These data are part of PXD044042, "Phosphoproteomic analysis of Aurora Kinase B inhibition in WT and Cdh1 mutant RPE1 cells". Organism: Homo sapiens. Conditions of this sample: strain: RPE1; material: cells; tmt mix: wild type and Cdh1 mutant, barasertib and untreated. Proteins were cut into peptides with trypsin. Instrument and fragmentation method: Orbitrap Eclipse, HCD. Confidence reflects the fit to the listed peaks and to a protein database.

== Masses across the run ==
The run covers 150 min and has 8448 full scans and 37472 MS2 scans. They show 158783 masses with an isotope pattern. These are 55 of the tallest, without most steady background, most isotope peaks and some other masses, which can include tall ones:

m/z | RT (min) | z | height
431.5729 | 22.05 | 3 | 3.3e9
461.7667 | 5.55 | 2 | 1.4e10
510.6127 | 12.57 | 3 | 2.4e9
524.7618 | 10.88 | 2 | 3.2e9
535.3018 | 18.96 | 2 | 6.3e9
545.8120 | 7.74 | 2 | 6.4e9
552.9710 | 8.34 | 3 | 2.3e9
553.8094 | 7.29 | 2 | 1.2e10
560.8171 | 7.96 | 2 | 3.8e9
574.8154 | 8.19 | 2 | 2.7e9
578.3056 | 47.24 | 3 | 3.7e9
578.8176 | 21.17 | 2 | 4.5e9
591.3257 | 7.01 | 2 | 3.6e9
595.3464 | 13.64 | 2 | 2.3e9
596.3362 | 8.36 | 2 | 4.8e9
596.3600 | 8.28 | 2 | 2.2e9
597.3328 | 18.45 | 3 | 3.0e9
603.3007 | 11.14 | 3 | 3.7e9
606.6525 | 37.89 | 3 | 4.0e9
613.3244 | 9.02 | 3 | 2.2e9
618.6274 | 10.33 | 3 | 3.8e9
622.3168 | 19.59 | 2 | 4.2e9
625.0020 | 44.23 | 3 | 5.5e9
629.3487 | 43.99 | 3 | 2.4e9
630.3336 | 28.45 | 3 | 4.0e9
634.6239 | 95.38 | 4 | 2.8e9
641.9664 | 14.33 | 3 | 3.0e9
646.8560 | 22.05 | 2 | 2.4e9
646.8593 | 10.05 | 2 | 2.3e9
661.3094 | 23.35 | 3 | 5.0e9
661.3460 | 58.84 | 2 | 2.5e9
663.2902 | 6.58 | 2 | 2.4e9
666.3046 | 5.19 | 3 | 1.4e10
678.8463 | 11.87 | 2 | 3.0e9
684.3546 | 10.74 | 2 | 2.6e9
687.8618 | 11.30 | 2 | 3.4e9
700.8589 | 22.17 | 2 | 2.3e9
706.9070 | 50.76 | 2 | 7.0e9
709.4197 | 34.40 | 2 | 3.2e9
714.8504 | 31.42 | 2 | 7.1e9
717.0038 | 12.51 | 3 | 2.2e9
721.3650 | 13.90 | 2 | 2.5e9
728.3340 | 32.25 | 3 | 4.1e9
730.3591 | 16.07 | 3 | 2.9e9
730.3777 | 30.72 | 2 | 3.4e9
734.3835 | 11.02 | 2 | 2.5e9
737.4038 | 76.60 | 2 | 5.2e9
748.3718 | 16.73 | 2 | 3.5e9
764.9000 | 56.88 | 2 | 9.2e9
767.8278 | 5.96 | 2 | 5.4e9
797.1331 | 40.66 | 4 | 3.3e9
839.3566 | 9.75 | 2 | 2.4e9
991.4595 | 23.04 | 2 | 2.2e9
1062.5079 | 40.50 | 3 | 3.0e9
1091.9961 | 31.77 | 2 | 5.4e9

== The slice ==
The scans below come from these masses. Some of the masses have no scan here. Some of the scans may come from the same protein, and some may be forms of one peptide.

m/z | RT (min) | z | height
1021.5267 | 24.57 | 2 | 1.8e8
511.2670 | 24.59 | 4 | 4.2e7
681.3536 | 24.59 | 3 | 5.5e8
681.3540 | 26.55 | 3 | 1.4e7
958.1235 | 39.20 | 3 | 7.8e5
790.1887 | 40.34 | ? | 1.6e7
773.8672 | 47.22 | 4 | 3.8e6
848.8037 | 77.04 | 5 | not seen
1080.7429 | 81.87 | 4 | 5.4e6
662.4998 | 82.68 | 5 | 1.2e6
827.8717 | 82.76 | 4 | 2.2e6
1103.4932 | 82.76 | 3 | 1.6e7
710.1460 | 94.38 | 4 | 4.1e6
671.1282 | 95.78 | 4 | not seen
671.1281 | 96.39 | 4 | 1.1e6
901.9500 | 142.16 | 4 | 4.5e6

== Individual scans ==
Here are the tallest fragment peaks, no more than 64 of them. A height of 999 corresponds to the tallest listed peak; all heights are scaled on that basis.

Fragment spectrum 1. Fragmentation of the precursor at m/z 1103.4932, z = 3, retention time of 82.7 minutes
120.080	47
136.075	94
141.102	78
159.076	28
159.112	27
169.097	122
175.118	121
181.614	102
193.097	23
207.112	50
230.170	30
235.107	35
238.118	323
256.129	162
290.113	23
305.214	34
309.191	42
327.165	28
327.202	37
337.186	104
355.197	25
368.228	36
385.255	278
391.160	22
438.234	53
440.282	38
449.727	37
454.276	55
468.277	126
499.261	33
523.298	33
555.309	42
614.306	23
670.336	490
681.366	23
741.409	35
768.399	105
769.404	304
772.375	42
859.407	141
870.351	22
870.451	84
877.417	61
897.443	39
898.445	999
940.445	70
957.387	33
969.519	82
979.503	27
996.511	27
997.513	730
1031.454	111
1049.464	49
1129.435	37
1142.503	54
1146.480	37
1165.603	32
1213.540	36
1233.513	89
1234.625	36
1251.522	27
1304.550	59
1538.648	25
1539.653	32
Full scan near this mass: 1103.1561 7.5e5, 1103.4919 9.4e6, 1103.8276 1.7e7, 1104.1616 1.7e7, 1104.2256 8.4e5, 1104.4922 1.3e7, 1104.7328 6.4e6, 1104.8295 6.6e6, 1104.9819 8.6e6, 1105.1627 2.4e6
What it could be:
1. [TMTpro]-YSDVEVPASVTGYSFASDGDSGTC[Carbamidomethyl]S[Phospho]PLR 99%
Protein: Alpha-adducin (ADD1, P35611)
Fragment assignments:
175.118 → y1
385.255 → y3
870.351 → y7
957.387 → y8
1129.435 → y10
468.277 → b1
555.309 → b2
670.336 → b3
769.404 → b4
898.445 → b5
997.513 → b6
1165.603 → b8
368.228 → y3-NH3
454.276 → y4-H3PO4
614.306 → y5-H3PO4
772.375 → y7-H3PO4
859.407 → y8-H3PO4
1031.454 → y10-H3PO4
1146.480 → y11-H3PO4
1233.513 → y12-H3PO4
1304.550 → y13-H3PO4
1538.648 → y15-H3PO4
979.503 → b6-H2O
1234.625 → b9-H2O
440.282 → a1
741.409 → a4
870.451 → a5
969.519 → a6
141.102 → int(PA-CO)
159.076 → int(AS)
169.097 → int(PA)
207.112 → int(SF-CO)
235.107 → int(SF)
238.118 → int(PAS-H2O)
256.129 → int(PAS)
355.197 → int(VPAS)
120.080 → Imm-F
136.075 → Imm-Y
305.214 → whole tag
1539.653 → y15-H3PO4+i

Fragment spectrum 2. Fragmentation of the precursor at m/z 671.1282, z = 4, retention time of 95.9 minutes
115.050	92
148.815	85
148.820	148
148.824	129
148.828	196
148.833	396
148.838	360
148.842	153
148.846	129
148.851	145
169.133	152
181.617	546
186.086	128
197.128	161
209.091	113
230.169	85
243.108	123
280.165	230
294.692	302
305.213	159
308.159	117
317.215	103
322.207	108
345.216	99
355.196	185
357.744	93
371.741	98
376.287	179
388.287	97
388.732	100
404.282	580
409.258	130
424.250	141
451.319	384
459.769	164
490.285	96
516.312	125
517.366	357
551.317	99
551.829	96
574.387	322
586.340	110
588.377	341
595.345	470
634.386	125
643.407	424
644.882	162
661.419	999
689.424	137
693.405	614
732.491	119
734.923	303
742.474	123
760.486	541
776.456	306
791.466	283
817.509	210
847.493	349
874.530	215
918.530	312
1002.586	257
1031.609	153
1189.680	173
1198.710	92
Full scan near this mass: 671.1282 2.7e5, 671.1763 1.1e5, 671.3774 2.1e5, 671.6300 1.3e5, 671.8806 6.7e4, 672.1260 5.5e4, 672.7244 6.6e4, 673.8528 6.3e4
What it could be:
1. [TMTpro]-VLGSVGGQLT[Phospho]PVSALAASTHK[TMTpro] 99%
Protein: Tectonin beta-propeller repeat-containing protein 2 (TECPR2, O15040)
Fragment assignments:
451.319 → y1
588.377 → y2
294.692 → y2^2
689.424 → y3
345.216 → y3^2
776.456 → y4
388.732 → y4^2
847.493 → y5
424.250 → y5^2
918.530 → y6
459.769 → y6^2
1031.609 → y7
516.312 → y7^2
551.829 → y8^2
1189.680 → y9
595.345 → y9^2
644.882 → y10^2
693.405 → y11^2
404.282 → b1
517.366 → b2
574.387 → b3
661.419 → b4
760.486 → b5
817.509 → b6
874.530 → b7
1002.586 → b8
586.340 → y9-H2O^2
734.923 → y12-H3PO4^2
791.466 → y13-H3PO4^2
643.407 → b4-H2O
742.474 → b5-H2O
1198.710 → b10-H3PO4
376.287 → a1
732.491 → a5
115.050 → int(GG)
169.133 → int(PV-CO)
186.086 → int(GQ)
197.128 → int(PV)
243.108 → int(GGQ)
355.196 → int(PVSA)
305.213 → whole tag

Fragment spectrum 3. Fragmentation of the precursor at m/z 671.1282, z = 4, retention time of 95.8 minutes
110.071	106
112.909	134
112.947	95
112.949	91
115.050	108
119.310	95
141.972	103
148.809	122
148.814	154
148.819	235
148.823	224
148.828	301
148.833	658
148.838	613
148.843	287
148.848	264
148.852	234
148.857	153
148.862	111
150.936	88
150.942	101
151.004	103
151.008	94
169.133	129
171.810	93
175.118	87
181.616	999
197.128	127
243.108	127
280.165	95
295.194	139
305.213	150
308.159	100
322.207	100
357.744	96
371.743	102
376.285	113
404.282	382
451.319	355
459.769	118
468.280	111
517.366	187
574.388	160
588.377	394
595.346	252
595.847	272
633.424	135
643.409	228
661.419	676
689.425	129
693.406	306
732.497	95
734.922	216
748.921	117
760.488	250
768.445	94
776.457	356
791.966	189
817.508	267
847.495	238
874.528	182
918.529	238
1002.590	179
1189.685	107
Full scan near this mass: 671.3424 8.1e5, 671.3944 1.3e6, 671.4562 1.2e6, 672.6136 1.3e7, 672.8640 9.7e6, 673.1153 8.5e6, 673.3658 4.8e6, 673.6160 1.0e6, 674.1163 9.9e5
The same precursor as scan 2 and at about the same time. Recurring here: scan 2's y3, y4, y5, y6, y6^2, y9, y9^2 and y11^2.
What it could be:
1. [TMTpro]-VLGSVGGQLT[Phospho]PVSALAASTHK[TMTpro] 99%
Protein: Tectonin beta-propeller repeat-containing protein 2 (TECPR2, O15040)
Fragment assignments:
451.319 → y1
588.377 → y2
689.425 → y3
776.457 → y4
847.495 → y5
918.529 → y6
459.769 → y6^2
1189.685 → y9
595.346 → y9^2
693.406 → y11^2
404.282 → b1
517.366 → b2
574.388 → b3
661.419 → b4
760.488 → b5
817.508 → b6
874.528 → b7
1002.590 → b8
734.922 → y12-H3PO4^2
643.409 → b4-H2O
376.285 → a1
633.424 → a4
732.497 → a5
115.050 → int(GG)
169.133 → int(PV-CO)
197.128 → int(PV)
243.108 → int(GGQ)
468.280 → int(PVSAL)
110.071 → Imm-H
305.213 → whole tag
595.847 → y9^2+i

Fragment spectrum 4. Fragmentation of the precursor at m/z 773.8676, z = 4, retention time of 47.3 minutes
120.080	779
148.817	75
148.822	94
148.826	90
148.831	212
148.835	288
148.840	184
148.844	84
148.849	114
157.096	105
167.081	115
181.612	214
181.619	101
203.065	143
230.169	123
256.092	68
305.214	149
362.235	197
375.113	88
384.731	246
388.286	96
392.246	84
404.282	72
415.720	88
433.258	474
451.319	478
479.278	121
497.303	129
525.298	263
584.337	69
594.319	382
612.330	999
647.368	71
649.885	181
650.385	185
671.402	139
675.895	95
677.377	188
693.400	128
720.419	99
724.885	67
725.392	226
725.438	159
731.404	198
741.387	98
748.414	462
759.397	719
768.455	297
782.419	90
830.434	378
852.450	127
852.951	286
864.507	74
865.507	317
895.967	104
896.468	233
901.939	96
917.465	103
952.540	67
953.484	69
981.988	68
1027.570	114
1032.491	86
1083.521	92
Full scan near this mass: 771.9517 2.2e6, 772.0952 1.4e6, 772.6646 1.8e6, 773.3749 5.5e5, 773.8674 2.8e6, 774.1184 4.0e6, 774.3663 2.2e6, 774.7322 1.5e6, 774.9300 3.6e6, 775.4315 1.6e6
What it could be:
1. [TMTpro]-GYSFASDGDSGTC[Carbamidomethyl]SPLRHS[Phospho]FQK[TMTpro] 95%
Protein: Alpha-adducin (ADD1, P35611)
Fragment assignments:
451.319 → y1
362.235 → b1
525.298 → b2
612.330 → b3
759.397 → b4
830.434 → b5
917.465 → b6
1032.491 → b7
649.885 → y8-H3PO4^2
693.400 → y9-H3PO4^2
852.450 → y12-H3PO4^2
895.967 → y13-H3PO4^2
953.484 → y14-H3PO4^2
981.988 → y15-H3PO4^2
594.319 → b3-H2O
741.387 → b4-H2O
497.303 → a2
584.337 → a3
731.404 → a4
203.065 → int(SD)
375.113 → int(SDGD)
120.080 → Imm-F
305.214 → whole tag
650.385 → y8-H3PO4^2+i

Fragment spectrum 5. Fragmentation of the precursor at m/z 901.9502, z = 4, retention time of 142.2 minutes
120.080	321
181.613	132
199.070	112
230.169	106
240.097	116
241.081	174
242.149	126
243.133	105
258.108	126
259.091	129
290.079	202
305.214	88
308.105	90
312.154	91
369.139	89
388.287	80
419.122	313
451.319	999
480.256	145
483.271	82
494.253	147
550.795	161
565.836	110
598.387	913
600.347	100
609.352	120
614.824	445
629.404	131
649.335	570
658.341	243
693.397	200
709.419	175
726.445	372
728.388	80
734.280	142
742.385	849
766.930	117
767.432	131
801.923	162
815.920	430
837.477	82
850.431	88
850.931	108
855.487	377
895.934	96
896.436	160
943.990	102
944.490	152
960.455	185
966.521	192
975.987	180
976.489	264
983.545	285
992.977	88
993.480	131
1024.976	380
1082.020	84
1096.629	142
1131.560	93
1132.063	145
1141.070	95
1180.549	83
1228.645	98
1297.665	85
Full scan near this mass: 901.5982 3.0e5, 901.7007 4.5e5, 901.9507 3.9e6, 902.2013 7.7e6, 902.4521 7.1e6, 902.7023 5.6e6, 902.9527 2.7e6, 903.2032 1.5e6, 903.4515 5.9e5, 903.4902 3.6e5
What it could be:
1. [TMTpro]-RVS[Phospho]M[Oxidation]ILQSPAFC[Carbamidomethyl]EELESMIQEQFK[TMTpro] 99%
Protein: Alpha-adducin (ADD1, P35611)
Fragment assignments:
451.319 → y1
598.387 → y2
726.445 → y3
855.487 → y4
983.545 → y5
1096.629 → y6
494.253 → b5^2
550.795 → b6^2
1228.645 → b7
614.824 → b7^2
658.341 → b8^2
742.385 → b10^2
815.920 → b11^2
895.934 → b12^2
960.455 → b13^2
1024.976 → b14^2
709.419 → y3-NH3
837.477 → y4-H2O
966.521 → y5-NH3
483.271 → y5-H2O^2
629.404 → b3-H3PO4
565.836 → b7-H3PO4^2
1297.665 → b8-H2O
609.352 → b8-H3PO4^2
649.335 → b8-H2O^2
693.397 → b10-H3PO4^2
766.930 → b11-H3PO4^2
975.987 → b14-H3PO4^2
1180.549 → b17-H2O^2
240.097 → int(QE-H2O)
241.081 → int(EE-H2O)
242.149 → int(LQ)
243.133 → int(EL)
258.108 → int(QE)
259.091 → int(EE)
290.079 → int(C[Carbamidomethyl]E)
308.105 → int(FC[Carbamidomethyl])
419.122 → int(C[Carbamidomethyl]EE)
734.280 → int(PAFC[Carbamidomethyl]EE)
120.080 → Imm-F
305.214 → whole tag
767.432 → b11-H3PO4^2+i
896.436 → b12^2+i
976.489 → b14-H3PO4^2+i

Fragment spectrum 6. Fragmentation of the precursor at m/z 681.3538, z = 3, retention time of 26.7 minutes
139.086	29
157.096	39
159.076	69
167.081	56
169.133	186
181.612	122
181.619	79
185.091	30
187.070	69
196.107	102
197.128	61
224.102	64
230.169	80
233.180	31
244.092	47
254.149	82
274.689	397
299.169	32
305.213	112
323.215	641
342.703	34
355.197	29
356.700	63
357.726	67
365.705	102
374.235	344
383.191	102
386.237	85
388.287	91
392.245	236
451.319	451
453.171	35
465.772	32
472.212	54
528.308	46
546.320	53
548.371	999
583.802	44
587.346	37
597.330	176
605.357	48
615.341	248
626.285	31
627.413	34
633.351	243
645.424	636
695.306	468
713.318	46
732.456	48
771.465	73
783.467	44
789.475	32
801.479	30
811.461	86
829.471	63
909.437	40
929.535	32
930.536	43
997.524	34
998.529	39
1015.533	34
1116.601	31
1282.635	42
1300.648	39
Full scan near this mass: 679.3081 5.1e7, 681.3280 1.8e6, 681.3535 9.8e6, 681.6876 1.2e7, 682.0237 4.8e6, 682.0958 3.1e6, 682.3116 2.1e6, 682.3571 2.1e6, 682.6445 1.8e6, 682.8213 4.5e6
What it could be:
1. [TMTpro]-S[Phospho]PGSPVGEGTGSPPK[TMTpro] 65%
2. [TMTpro]-SPGSPVGEGTGS[Phospho]PPK[TMTpro] 15%
3. [TMTpro]-SPGSPVGEGT[Phospho]GSPPK[TMTpro] 10%
4. [TMTpro]-SPGS[Phospho]PVGEGTGSPPK[TMTpro] 5%
Too few site-determining ions to place the modification firmly.
Protein: Alpha-adducin (ADD1, P35611)
Fragment assignments (top candidate):
451.319 → y1
548.371 → y2
274.689 → y2^2
645.424 → y3
323.215 → y3^2
732.456 → y4
789.475 → y5
472.212 → b1
626.285 → b3
713.318 → b4
909.437 → b6
627.413 → y3-H2O
357.726 → y4-H2O^2
771.465 → y5-H2O
386.237 → y5-H2O^2
929.535 → y7-H2O
528.308 → b3-H3PO4
615.341 → b4-H3PO4
695.306 → b4-H2O
811.461 → b6-H3PO4
997.524 → b8-H3PO4
157.096 → int(VG)
159.076 → int(GT)
167.081 → int(SP-H2O)
169.133 → int(PV-CO)
185.091 → int(SP)
187.070 → int(GE)
197.128 → int(PV)
244.092 → int(GEG)
254.149 → int(PVG)
383.191 → int(PVGE)
305.213 → whole tag
998.529 → b8-H3PO4+i

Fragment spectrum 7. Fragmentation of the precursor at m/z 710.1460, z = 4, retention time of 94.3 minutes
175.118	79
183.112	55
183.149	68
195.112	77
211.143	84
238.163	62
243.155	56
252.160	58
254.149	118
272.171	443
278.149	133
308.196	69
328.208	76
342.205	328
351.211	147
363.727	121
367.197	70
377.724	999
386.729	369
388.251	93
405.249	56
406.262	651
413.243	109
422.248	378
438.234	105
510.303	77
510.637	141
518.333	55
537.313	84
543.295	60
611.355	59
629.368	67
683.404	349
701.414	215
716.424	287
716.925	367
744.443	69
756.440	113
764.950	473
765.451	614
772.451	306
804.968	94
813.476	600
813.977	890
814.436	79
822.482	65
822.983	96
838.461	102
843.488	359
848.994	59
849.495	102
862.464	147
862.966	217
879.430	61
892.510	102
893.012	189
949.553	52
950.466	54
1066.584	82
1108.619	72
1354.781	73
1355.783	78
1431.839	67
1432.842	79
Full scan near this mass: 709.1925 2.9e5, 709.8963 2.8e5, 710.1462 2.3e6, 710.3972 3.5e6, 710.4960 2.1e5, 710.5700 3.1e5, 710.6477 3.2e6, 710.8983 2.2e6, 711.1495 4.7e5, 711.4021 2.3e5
What it could be:
1. [TMTpro]-TPPTAALSAPPPLISTLGGRPVS[Phospho]PR 85%
2. [TMTpro]-TPPTAALSAPPPLIS[Phospho]TLGGRPVSPR 10%
Too few site-determining ions to place the modification firmly.
Protein: Autism susceptibility gene 2 protein (AUTS2, Q8WXX7)
Fragment assignments (top candidate):
175.118 → y1
272.171 → y2
862.464 → y16^2
406.262 → b1
701.414 → b4
772.451 → b5
843.488 → b6
537.313 → y5-H3PO4
1108.619 → y11-H3PO4
611.355 → y12-H3PO4^2
1431.839 → y14-H3PO4
716.424 → y14-H3PO4^2
764.950 → y15-H3PO4^2
813.476 → y16-H3PO4^2
848.994 → y17-H3PO4^2
892.510 → y18-H3PO4^2
683.404 → b4-H2O
308.196 → int(PPL)
367.197 → int(PPTA)
405.249 → int(PPPL)
438.234 → int(PPTAA)
518.333 → int(PPPLI)
716.925 → y14-H3PO4^2+i
765.451 → y15-H3PO4^2+i
813.977 → y16-H3PO4^2+i
849.495 → y17-H3PO4^2+i
862.966 → y16^2+i
893.012 → y18-H3PO4^2+i
1432.842 → y14-H3PO4+i

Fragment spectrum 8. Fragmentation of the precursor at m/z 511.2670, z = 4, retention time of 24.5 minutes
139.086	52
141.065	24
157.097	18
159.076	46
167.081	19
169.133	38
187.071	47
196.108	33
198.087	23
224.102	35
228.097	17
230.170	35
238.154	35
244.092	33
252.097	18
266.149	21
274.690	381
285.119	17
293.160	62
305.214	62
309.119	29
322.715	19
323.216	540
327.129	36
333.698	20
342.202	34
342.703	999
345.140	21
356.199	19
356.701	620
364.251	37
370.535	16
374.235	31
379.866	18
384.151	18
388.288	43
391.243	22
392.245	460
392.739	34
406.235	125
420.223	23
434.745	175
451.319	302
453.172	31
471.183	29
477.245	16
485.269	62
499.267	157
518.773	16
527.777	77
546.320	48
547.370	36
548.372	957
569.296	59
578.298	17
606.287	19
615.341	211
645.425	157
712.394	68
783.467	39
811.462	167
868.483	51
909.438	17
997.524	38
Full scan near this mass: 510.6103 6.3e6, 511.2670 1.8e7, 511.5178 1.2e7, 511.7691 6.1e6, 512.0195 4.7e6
What it could be:
1. [TMTpro]-SPGS[Phospho]PVGEGTGSPPK[TMTpro] 99%
Protein: Alpha-adducin (ADD1, P35611)
Fragment assignments:
451.319 → y1
548.372 → y2
274.690 → y2^2
645.425 → y3
323.216 → y3^2
392.245 → b1
546.320 → b3
909.438 → b6
615.341 → b4-H3PO4
712.394 → b5-H3PO4
811.462 → b6-H3PO4
868.483 → b7-H3PO4
997.524 → b8-H3PO4
364.251 → a1
141.065 → int(GT-H2O)
157.097 → int(VG)
159.076 → int(GT)
187.071 → int(GE)
244.092 → int(GEG)
345.140 → int(GEGT)
305.214 → whole tag

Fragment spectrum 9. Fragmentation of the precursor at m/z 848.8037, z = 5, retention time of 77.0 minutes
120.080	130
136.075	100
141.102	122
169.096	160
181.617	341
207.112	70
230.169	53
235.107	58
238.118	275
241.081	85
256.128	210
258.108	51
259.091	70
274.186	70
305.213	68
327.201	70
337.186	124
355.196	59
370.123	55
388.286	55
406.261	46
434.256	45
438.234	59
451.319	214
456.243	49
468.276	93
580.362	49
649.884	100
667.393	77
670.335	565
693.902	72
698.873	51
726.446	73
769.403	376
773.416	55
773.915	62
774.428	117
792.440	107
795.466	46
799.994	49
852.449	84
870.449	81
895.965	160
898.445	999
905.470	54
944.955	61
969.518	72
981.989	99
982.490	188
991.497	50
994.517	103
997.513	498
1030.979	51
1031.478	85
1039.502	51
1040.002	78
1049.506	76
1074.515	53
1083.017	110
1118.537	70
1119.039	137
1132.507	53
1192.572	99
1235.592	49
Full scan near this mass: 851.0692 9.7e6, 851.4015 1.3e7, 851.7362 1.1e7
Relative to scan 1, this peptide measures about 931.52 Da heavier. Shared peaks include that scan's b1, b3, b4, b5 and b6.
What it could be:
1. [TMTpro]-YSDVEVPASVTGYSFASDGDSGTC[Carbamidomethyl]SPLRHS[Phospho]FQK[TMTpro] 98%
Protein: Alpha-adducin (ADD1, P35611)
Fragment assignments:
451.319 → y1
726.446 → y3
698.873 → y8^2
944.955 → y13^2
1030.979 → y15^2
468.276 → b1
670.335 → b3
769.403 → b4
898.445 → b5
997.513 → b6
795.466 → y4-H3PO4
649.884 → y8-H3PO4^2
773.416 → y10-H3PO4^2
852.449 → y12-H3PO4^2
895.965 → y13-H3PO4^2
981.989 → y15-H3PO4^2
1039.502 → y16-H3PO4^2
1083.017 → y17-H3PO4^2
1118.537 → y18-H3PO4^2
1235.592 → y20-H3PO4^2
870.449 → a5
969.518 → a6
141.102 → int(PA-CO)
169.096 → int(PA)
207.112 → int(SF-CO)
235.107 → int(SF)
238.118 → int(PAS-H2O)
256.128 → int(PAS)
355.196 → int(VPAS)
456.243 → int(PASVT)
120.080 → Imm-F
136.075 → Imm-Y
305.213 → whole tag
773.915 → y10-H3PO4^2+i
982.490 → y15-H3PO4^2+i
1031.478 → y15^2+i
1040.002 → y16-H3PO4^2+i
1119.039 → y18-H3PO4^2+i

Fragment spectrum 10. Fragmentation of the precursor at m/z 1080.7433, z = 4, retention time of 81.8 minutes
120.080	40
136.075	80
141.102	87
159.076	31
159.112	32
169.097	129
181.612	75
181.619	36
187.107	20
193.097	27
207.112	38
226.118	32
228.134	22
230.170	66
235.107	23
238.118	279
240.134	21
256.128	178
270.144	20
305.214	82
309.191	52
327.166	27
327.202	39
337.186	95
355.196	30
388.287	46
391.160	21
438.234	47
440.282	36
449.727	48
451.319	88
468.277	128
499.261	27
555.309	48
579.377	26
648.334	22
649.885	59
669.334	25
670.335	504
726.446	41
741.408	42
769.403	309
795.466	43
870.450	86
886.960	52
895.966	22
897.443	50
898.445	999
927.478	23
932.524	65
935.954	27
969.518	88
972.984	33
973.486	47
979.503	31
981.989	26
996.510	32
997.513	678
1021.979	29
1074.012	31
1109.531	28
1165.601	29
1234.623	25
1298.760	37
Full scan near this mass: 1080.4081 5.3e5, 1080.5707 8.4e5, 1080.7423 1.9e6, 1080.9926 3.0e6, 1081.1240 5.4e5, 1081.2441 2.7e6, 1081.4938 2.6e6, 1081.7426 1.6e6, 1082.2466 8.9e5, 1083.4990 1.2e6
What it could be:
1. [TMTpro]-YSDVEVPAS[Phospho]VTGYSFASDGDSGTC[Carbamidomethyl]SPLRHS[Phospho]FQK[TMTpro] 25%
2. [TMTpro]-YSDVEVPASVTGYSFASDGDSGTC[Carbamidomethyl]S[Phospho]PLRHS[Phospho]FQK[TMTpro] 25%
3. [TMTpro]-YSDVEVPASVTGYS[Phospho]FASDGDSGTC[Carbamidomethyl]SPLRHS[Phospho]FQK[TMTpro] 15%
4. [TMTpro]-YSDVEVPASVTGYSFAS[Phospho]DGDSGTC[Carbamidomethyl]SPLRHS[Phospho]FQK[TMTpro] 10%
5. something unlisted 25%
Too few site-determining ions to place the modification firmly.
Protein: Alpha-adducin (ADD1, P35611), if the peptide is right
Fragment assignments (top candidate):
451.319 → y1
579.377 → y2
726.446 → y3
468.277 → b1
555.309 → b2
670.335 → b3
769.403 → b4
898.445 → b5
997.513 → b6
1165.601 → b8
795.466 → y4-H3PO4
932.524 → y5-H3PO4
1298.760 → y8-H3PO4
649.885 → y8-H3PO4^2
895.966 → y13-H3PO4^2
935.954 → y13-H2O^2
981.989 → y15-H3PO4^2
1021.979 → y15-H2O^2
979.503 → b6-H2O
1234.623 → b9-H3PO4
440.282 → a1
741.408 → a4
870.450 → a5
969.518 → a6
141.102 → int(PA-CO)
159.076 → int(TG)
169.097 → int(PA)
207.112 → int(SF-CO)
235.107 → int(SF)
120.080 → Imm-F
136.075 → Imm-Y
305.214 → whole tag

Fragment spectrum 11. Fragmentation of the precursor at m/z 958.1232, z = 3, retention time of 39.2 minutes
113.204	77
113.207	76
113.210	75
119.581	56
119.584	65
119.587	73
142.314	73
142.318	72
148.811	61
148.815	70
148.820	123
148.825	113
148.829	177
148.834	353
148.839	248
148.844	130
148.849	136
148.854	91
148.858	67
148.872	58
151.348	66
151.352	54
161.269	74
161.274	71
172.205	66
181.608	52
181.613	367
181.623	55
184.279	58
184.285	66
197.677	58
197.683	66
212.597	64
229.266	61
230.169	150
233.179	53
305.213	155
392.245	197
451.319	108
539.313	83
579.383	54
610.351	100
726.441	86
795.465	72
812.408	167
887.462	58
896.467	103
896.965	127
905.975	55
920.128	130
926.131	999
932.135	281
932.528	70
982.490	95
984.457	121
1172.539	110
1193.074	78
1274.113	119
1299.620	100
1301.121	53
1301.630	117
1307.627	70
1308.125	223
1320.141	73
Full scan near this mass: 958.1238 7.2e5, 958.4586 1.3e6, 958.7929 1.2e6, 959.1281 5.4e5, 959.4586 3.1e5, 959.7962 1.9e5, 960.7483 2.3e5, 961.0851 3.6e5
Compared with scan 4, this peptide measures about 220.09 Da lighter. Recurring here: scan 4's y1. Moved by the same mass: scan 4's b3 to 392.245 (b1 here), b4 to 539.313 (b2 here), b5 to 610.351 (b3 here), b7 to 812.408 (b5 here).
What it could be:
1. [TMTpro]-SFASDGDSGTC[Carbamidomethyl]SPLRHS[Phospho]FQK[TMTpro] 75%
2. [TMTpro]-SFASDGDSGTC[Carbamidomethyl]S[Phospho]PLRHSFQK[TMTpro] 5%
3. something unlisted 20%
Too few site-determining ions to place the modification firmly.
Protein: Alpha-adducin (ADD1, P35611), if the peptide is right
Fragment assignments (top candidate):
451.319 → y1
579.383 → y2
726.441 → y3
392.245 → b1
539.313 → b2
610.351 → b3
812.408 → b5
984.457 → b7
795.465 → y4-H3PO4
932.528 → y5-H3PO4
305.213 → whole tag

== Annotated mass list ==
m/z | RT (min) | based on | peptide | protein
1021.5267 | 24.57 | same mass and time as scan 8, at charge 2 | [TMTpro]-SPGS[Phospho]PVGEGTGSPPK[TMTpro] | ADD1
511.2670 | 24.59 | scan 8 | [TMTpro]-SPGS[Phospho]PVGEGTGSPPK[TMTpro] | ADD1
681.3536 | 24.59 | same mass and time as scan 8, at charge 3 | [TMTpro]-SPGS[Phospho]PVGEGTGSPPK[TMTpro] | ADD1
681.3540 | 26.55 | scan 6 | [TMTpro]-S[Phospho]PGSPVGEGTGSPPK[TMTpro] (site uncertain) | ADD1
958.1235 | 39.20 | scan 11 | [TMTpro]-SFASDGDSGTC[Carbamidomethyl]SPLRHS[Phospho]FQK[TMTpro] (uncertain) | ADD1, if the peptide is right
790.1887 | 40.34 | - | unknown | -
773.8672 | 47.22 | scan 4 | [TMTpro]-GYSFASDGDSGTC[Carbamidomethyl]SPLRHS[Phospho]FQK[TMTpro] | ADD1
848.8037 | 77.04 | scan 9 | [TMTpro]-YSDVEVPASVTGYSFASDGDSGTC[Carbamidomethyl]SPLRHS[Phospho]FQK[TMTpro] | ADD1
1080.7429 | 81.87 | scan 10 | [TMTpro]-YSDVEVPAS[Phospho]VTGYSFASDGDSGTC[Carbamidomethyl]SPLRHS[Phospho]FQK[TMTpro] (only a guess) | ADD1, if the peptide is right
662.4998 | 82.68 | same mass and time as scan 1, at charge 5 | [TMTpro]-YSDVEVPASVTGYSFASDGDSGTC[Carbamidomethyl]S[Phospho]PLR | ADD1
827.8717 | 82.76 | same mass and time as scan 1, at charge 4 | [TMTpro]-YSDVEVPASVTGYSFASDGDSGTC[Carbamidomethyl]S[Phospho]PLR | ADD1
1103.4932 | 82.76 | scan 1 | [TMTpro]-YSDVEVPASVTGYSFASDGDSGTC[Carbamidomethyl]S[Phospho]PLR | ADD1
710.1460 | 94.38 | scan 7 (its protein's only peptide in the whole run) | [TMTpro]-TPPTAALSAPPPLISTLGGRPVS[Phospho]PR (site uncertain) | AUTS2 (rests on one peptide)
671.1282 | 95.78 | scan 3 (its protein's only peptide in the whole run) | [TMTpro]-VLGSVGGQLT[Phospho]PVSALAASTHK[TMTpro] | TECPR2 (rests on one peptide)
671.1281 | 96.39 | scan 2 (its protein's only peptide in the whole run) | [TMTpro]-VLGSVGGQLT[Phospho]PVSALAASTHK[TMTpro] | TECPR2 (rests on one peptide)
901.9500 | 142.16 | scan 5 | [TMTpro]-RVS[Phospho]M[Oxidation]ILQSPAFC[Carbamidomethyl]EELESMIQEQFK[TMTpro] | ADD1

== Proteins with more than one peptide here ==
- Scans 1, 4, 5, 6, 8 and 9: 5 peptides of Alpha-adducin (ADD1, P35611). These scans cover residues 57-80, 355-369 and 407-439 of its 737 residues. Scans 10 and 11 may belong here too.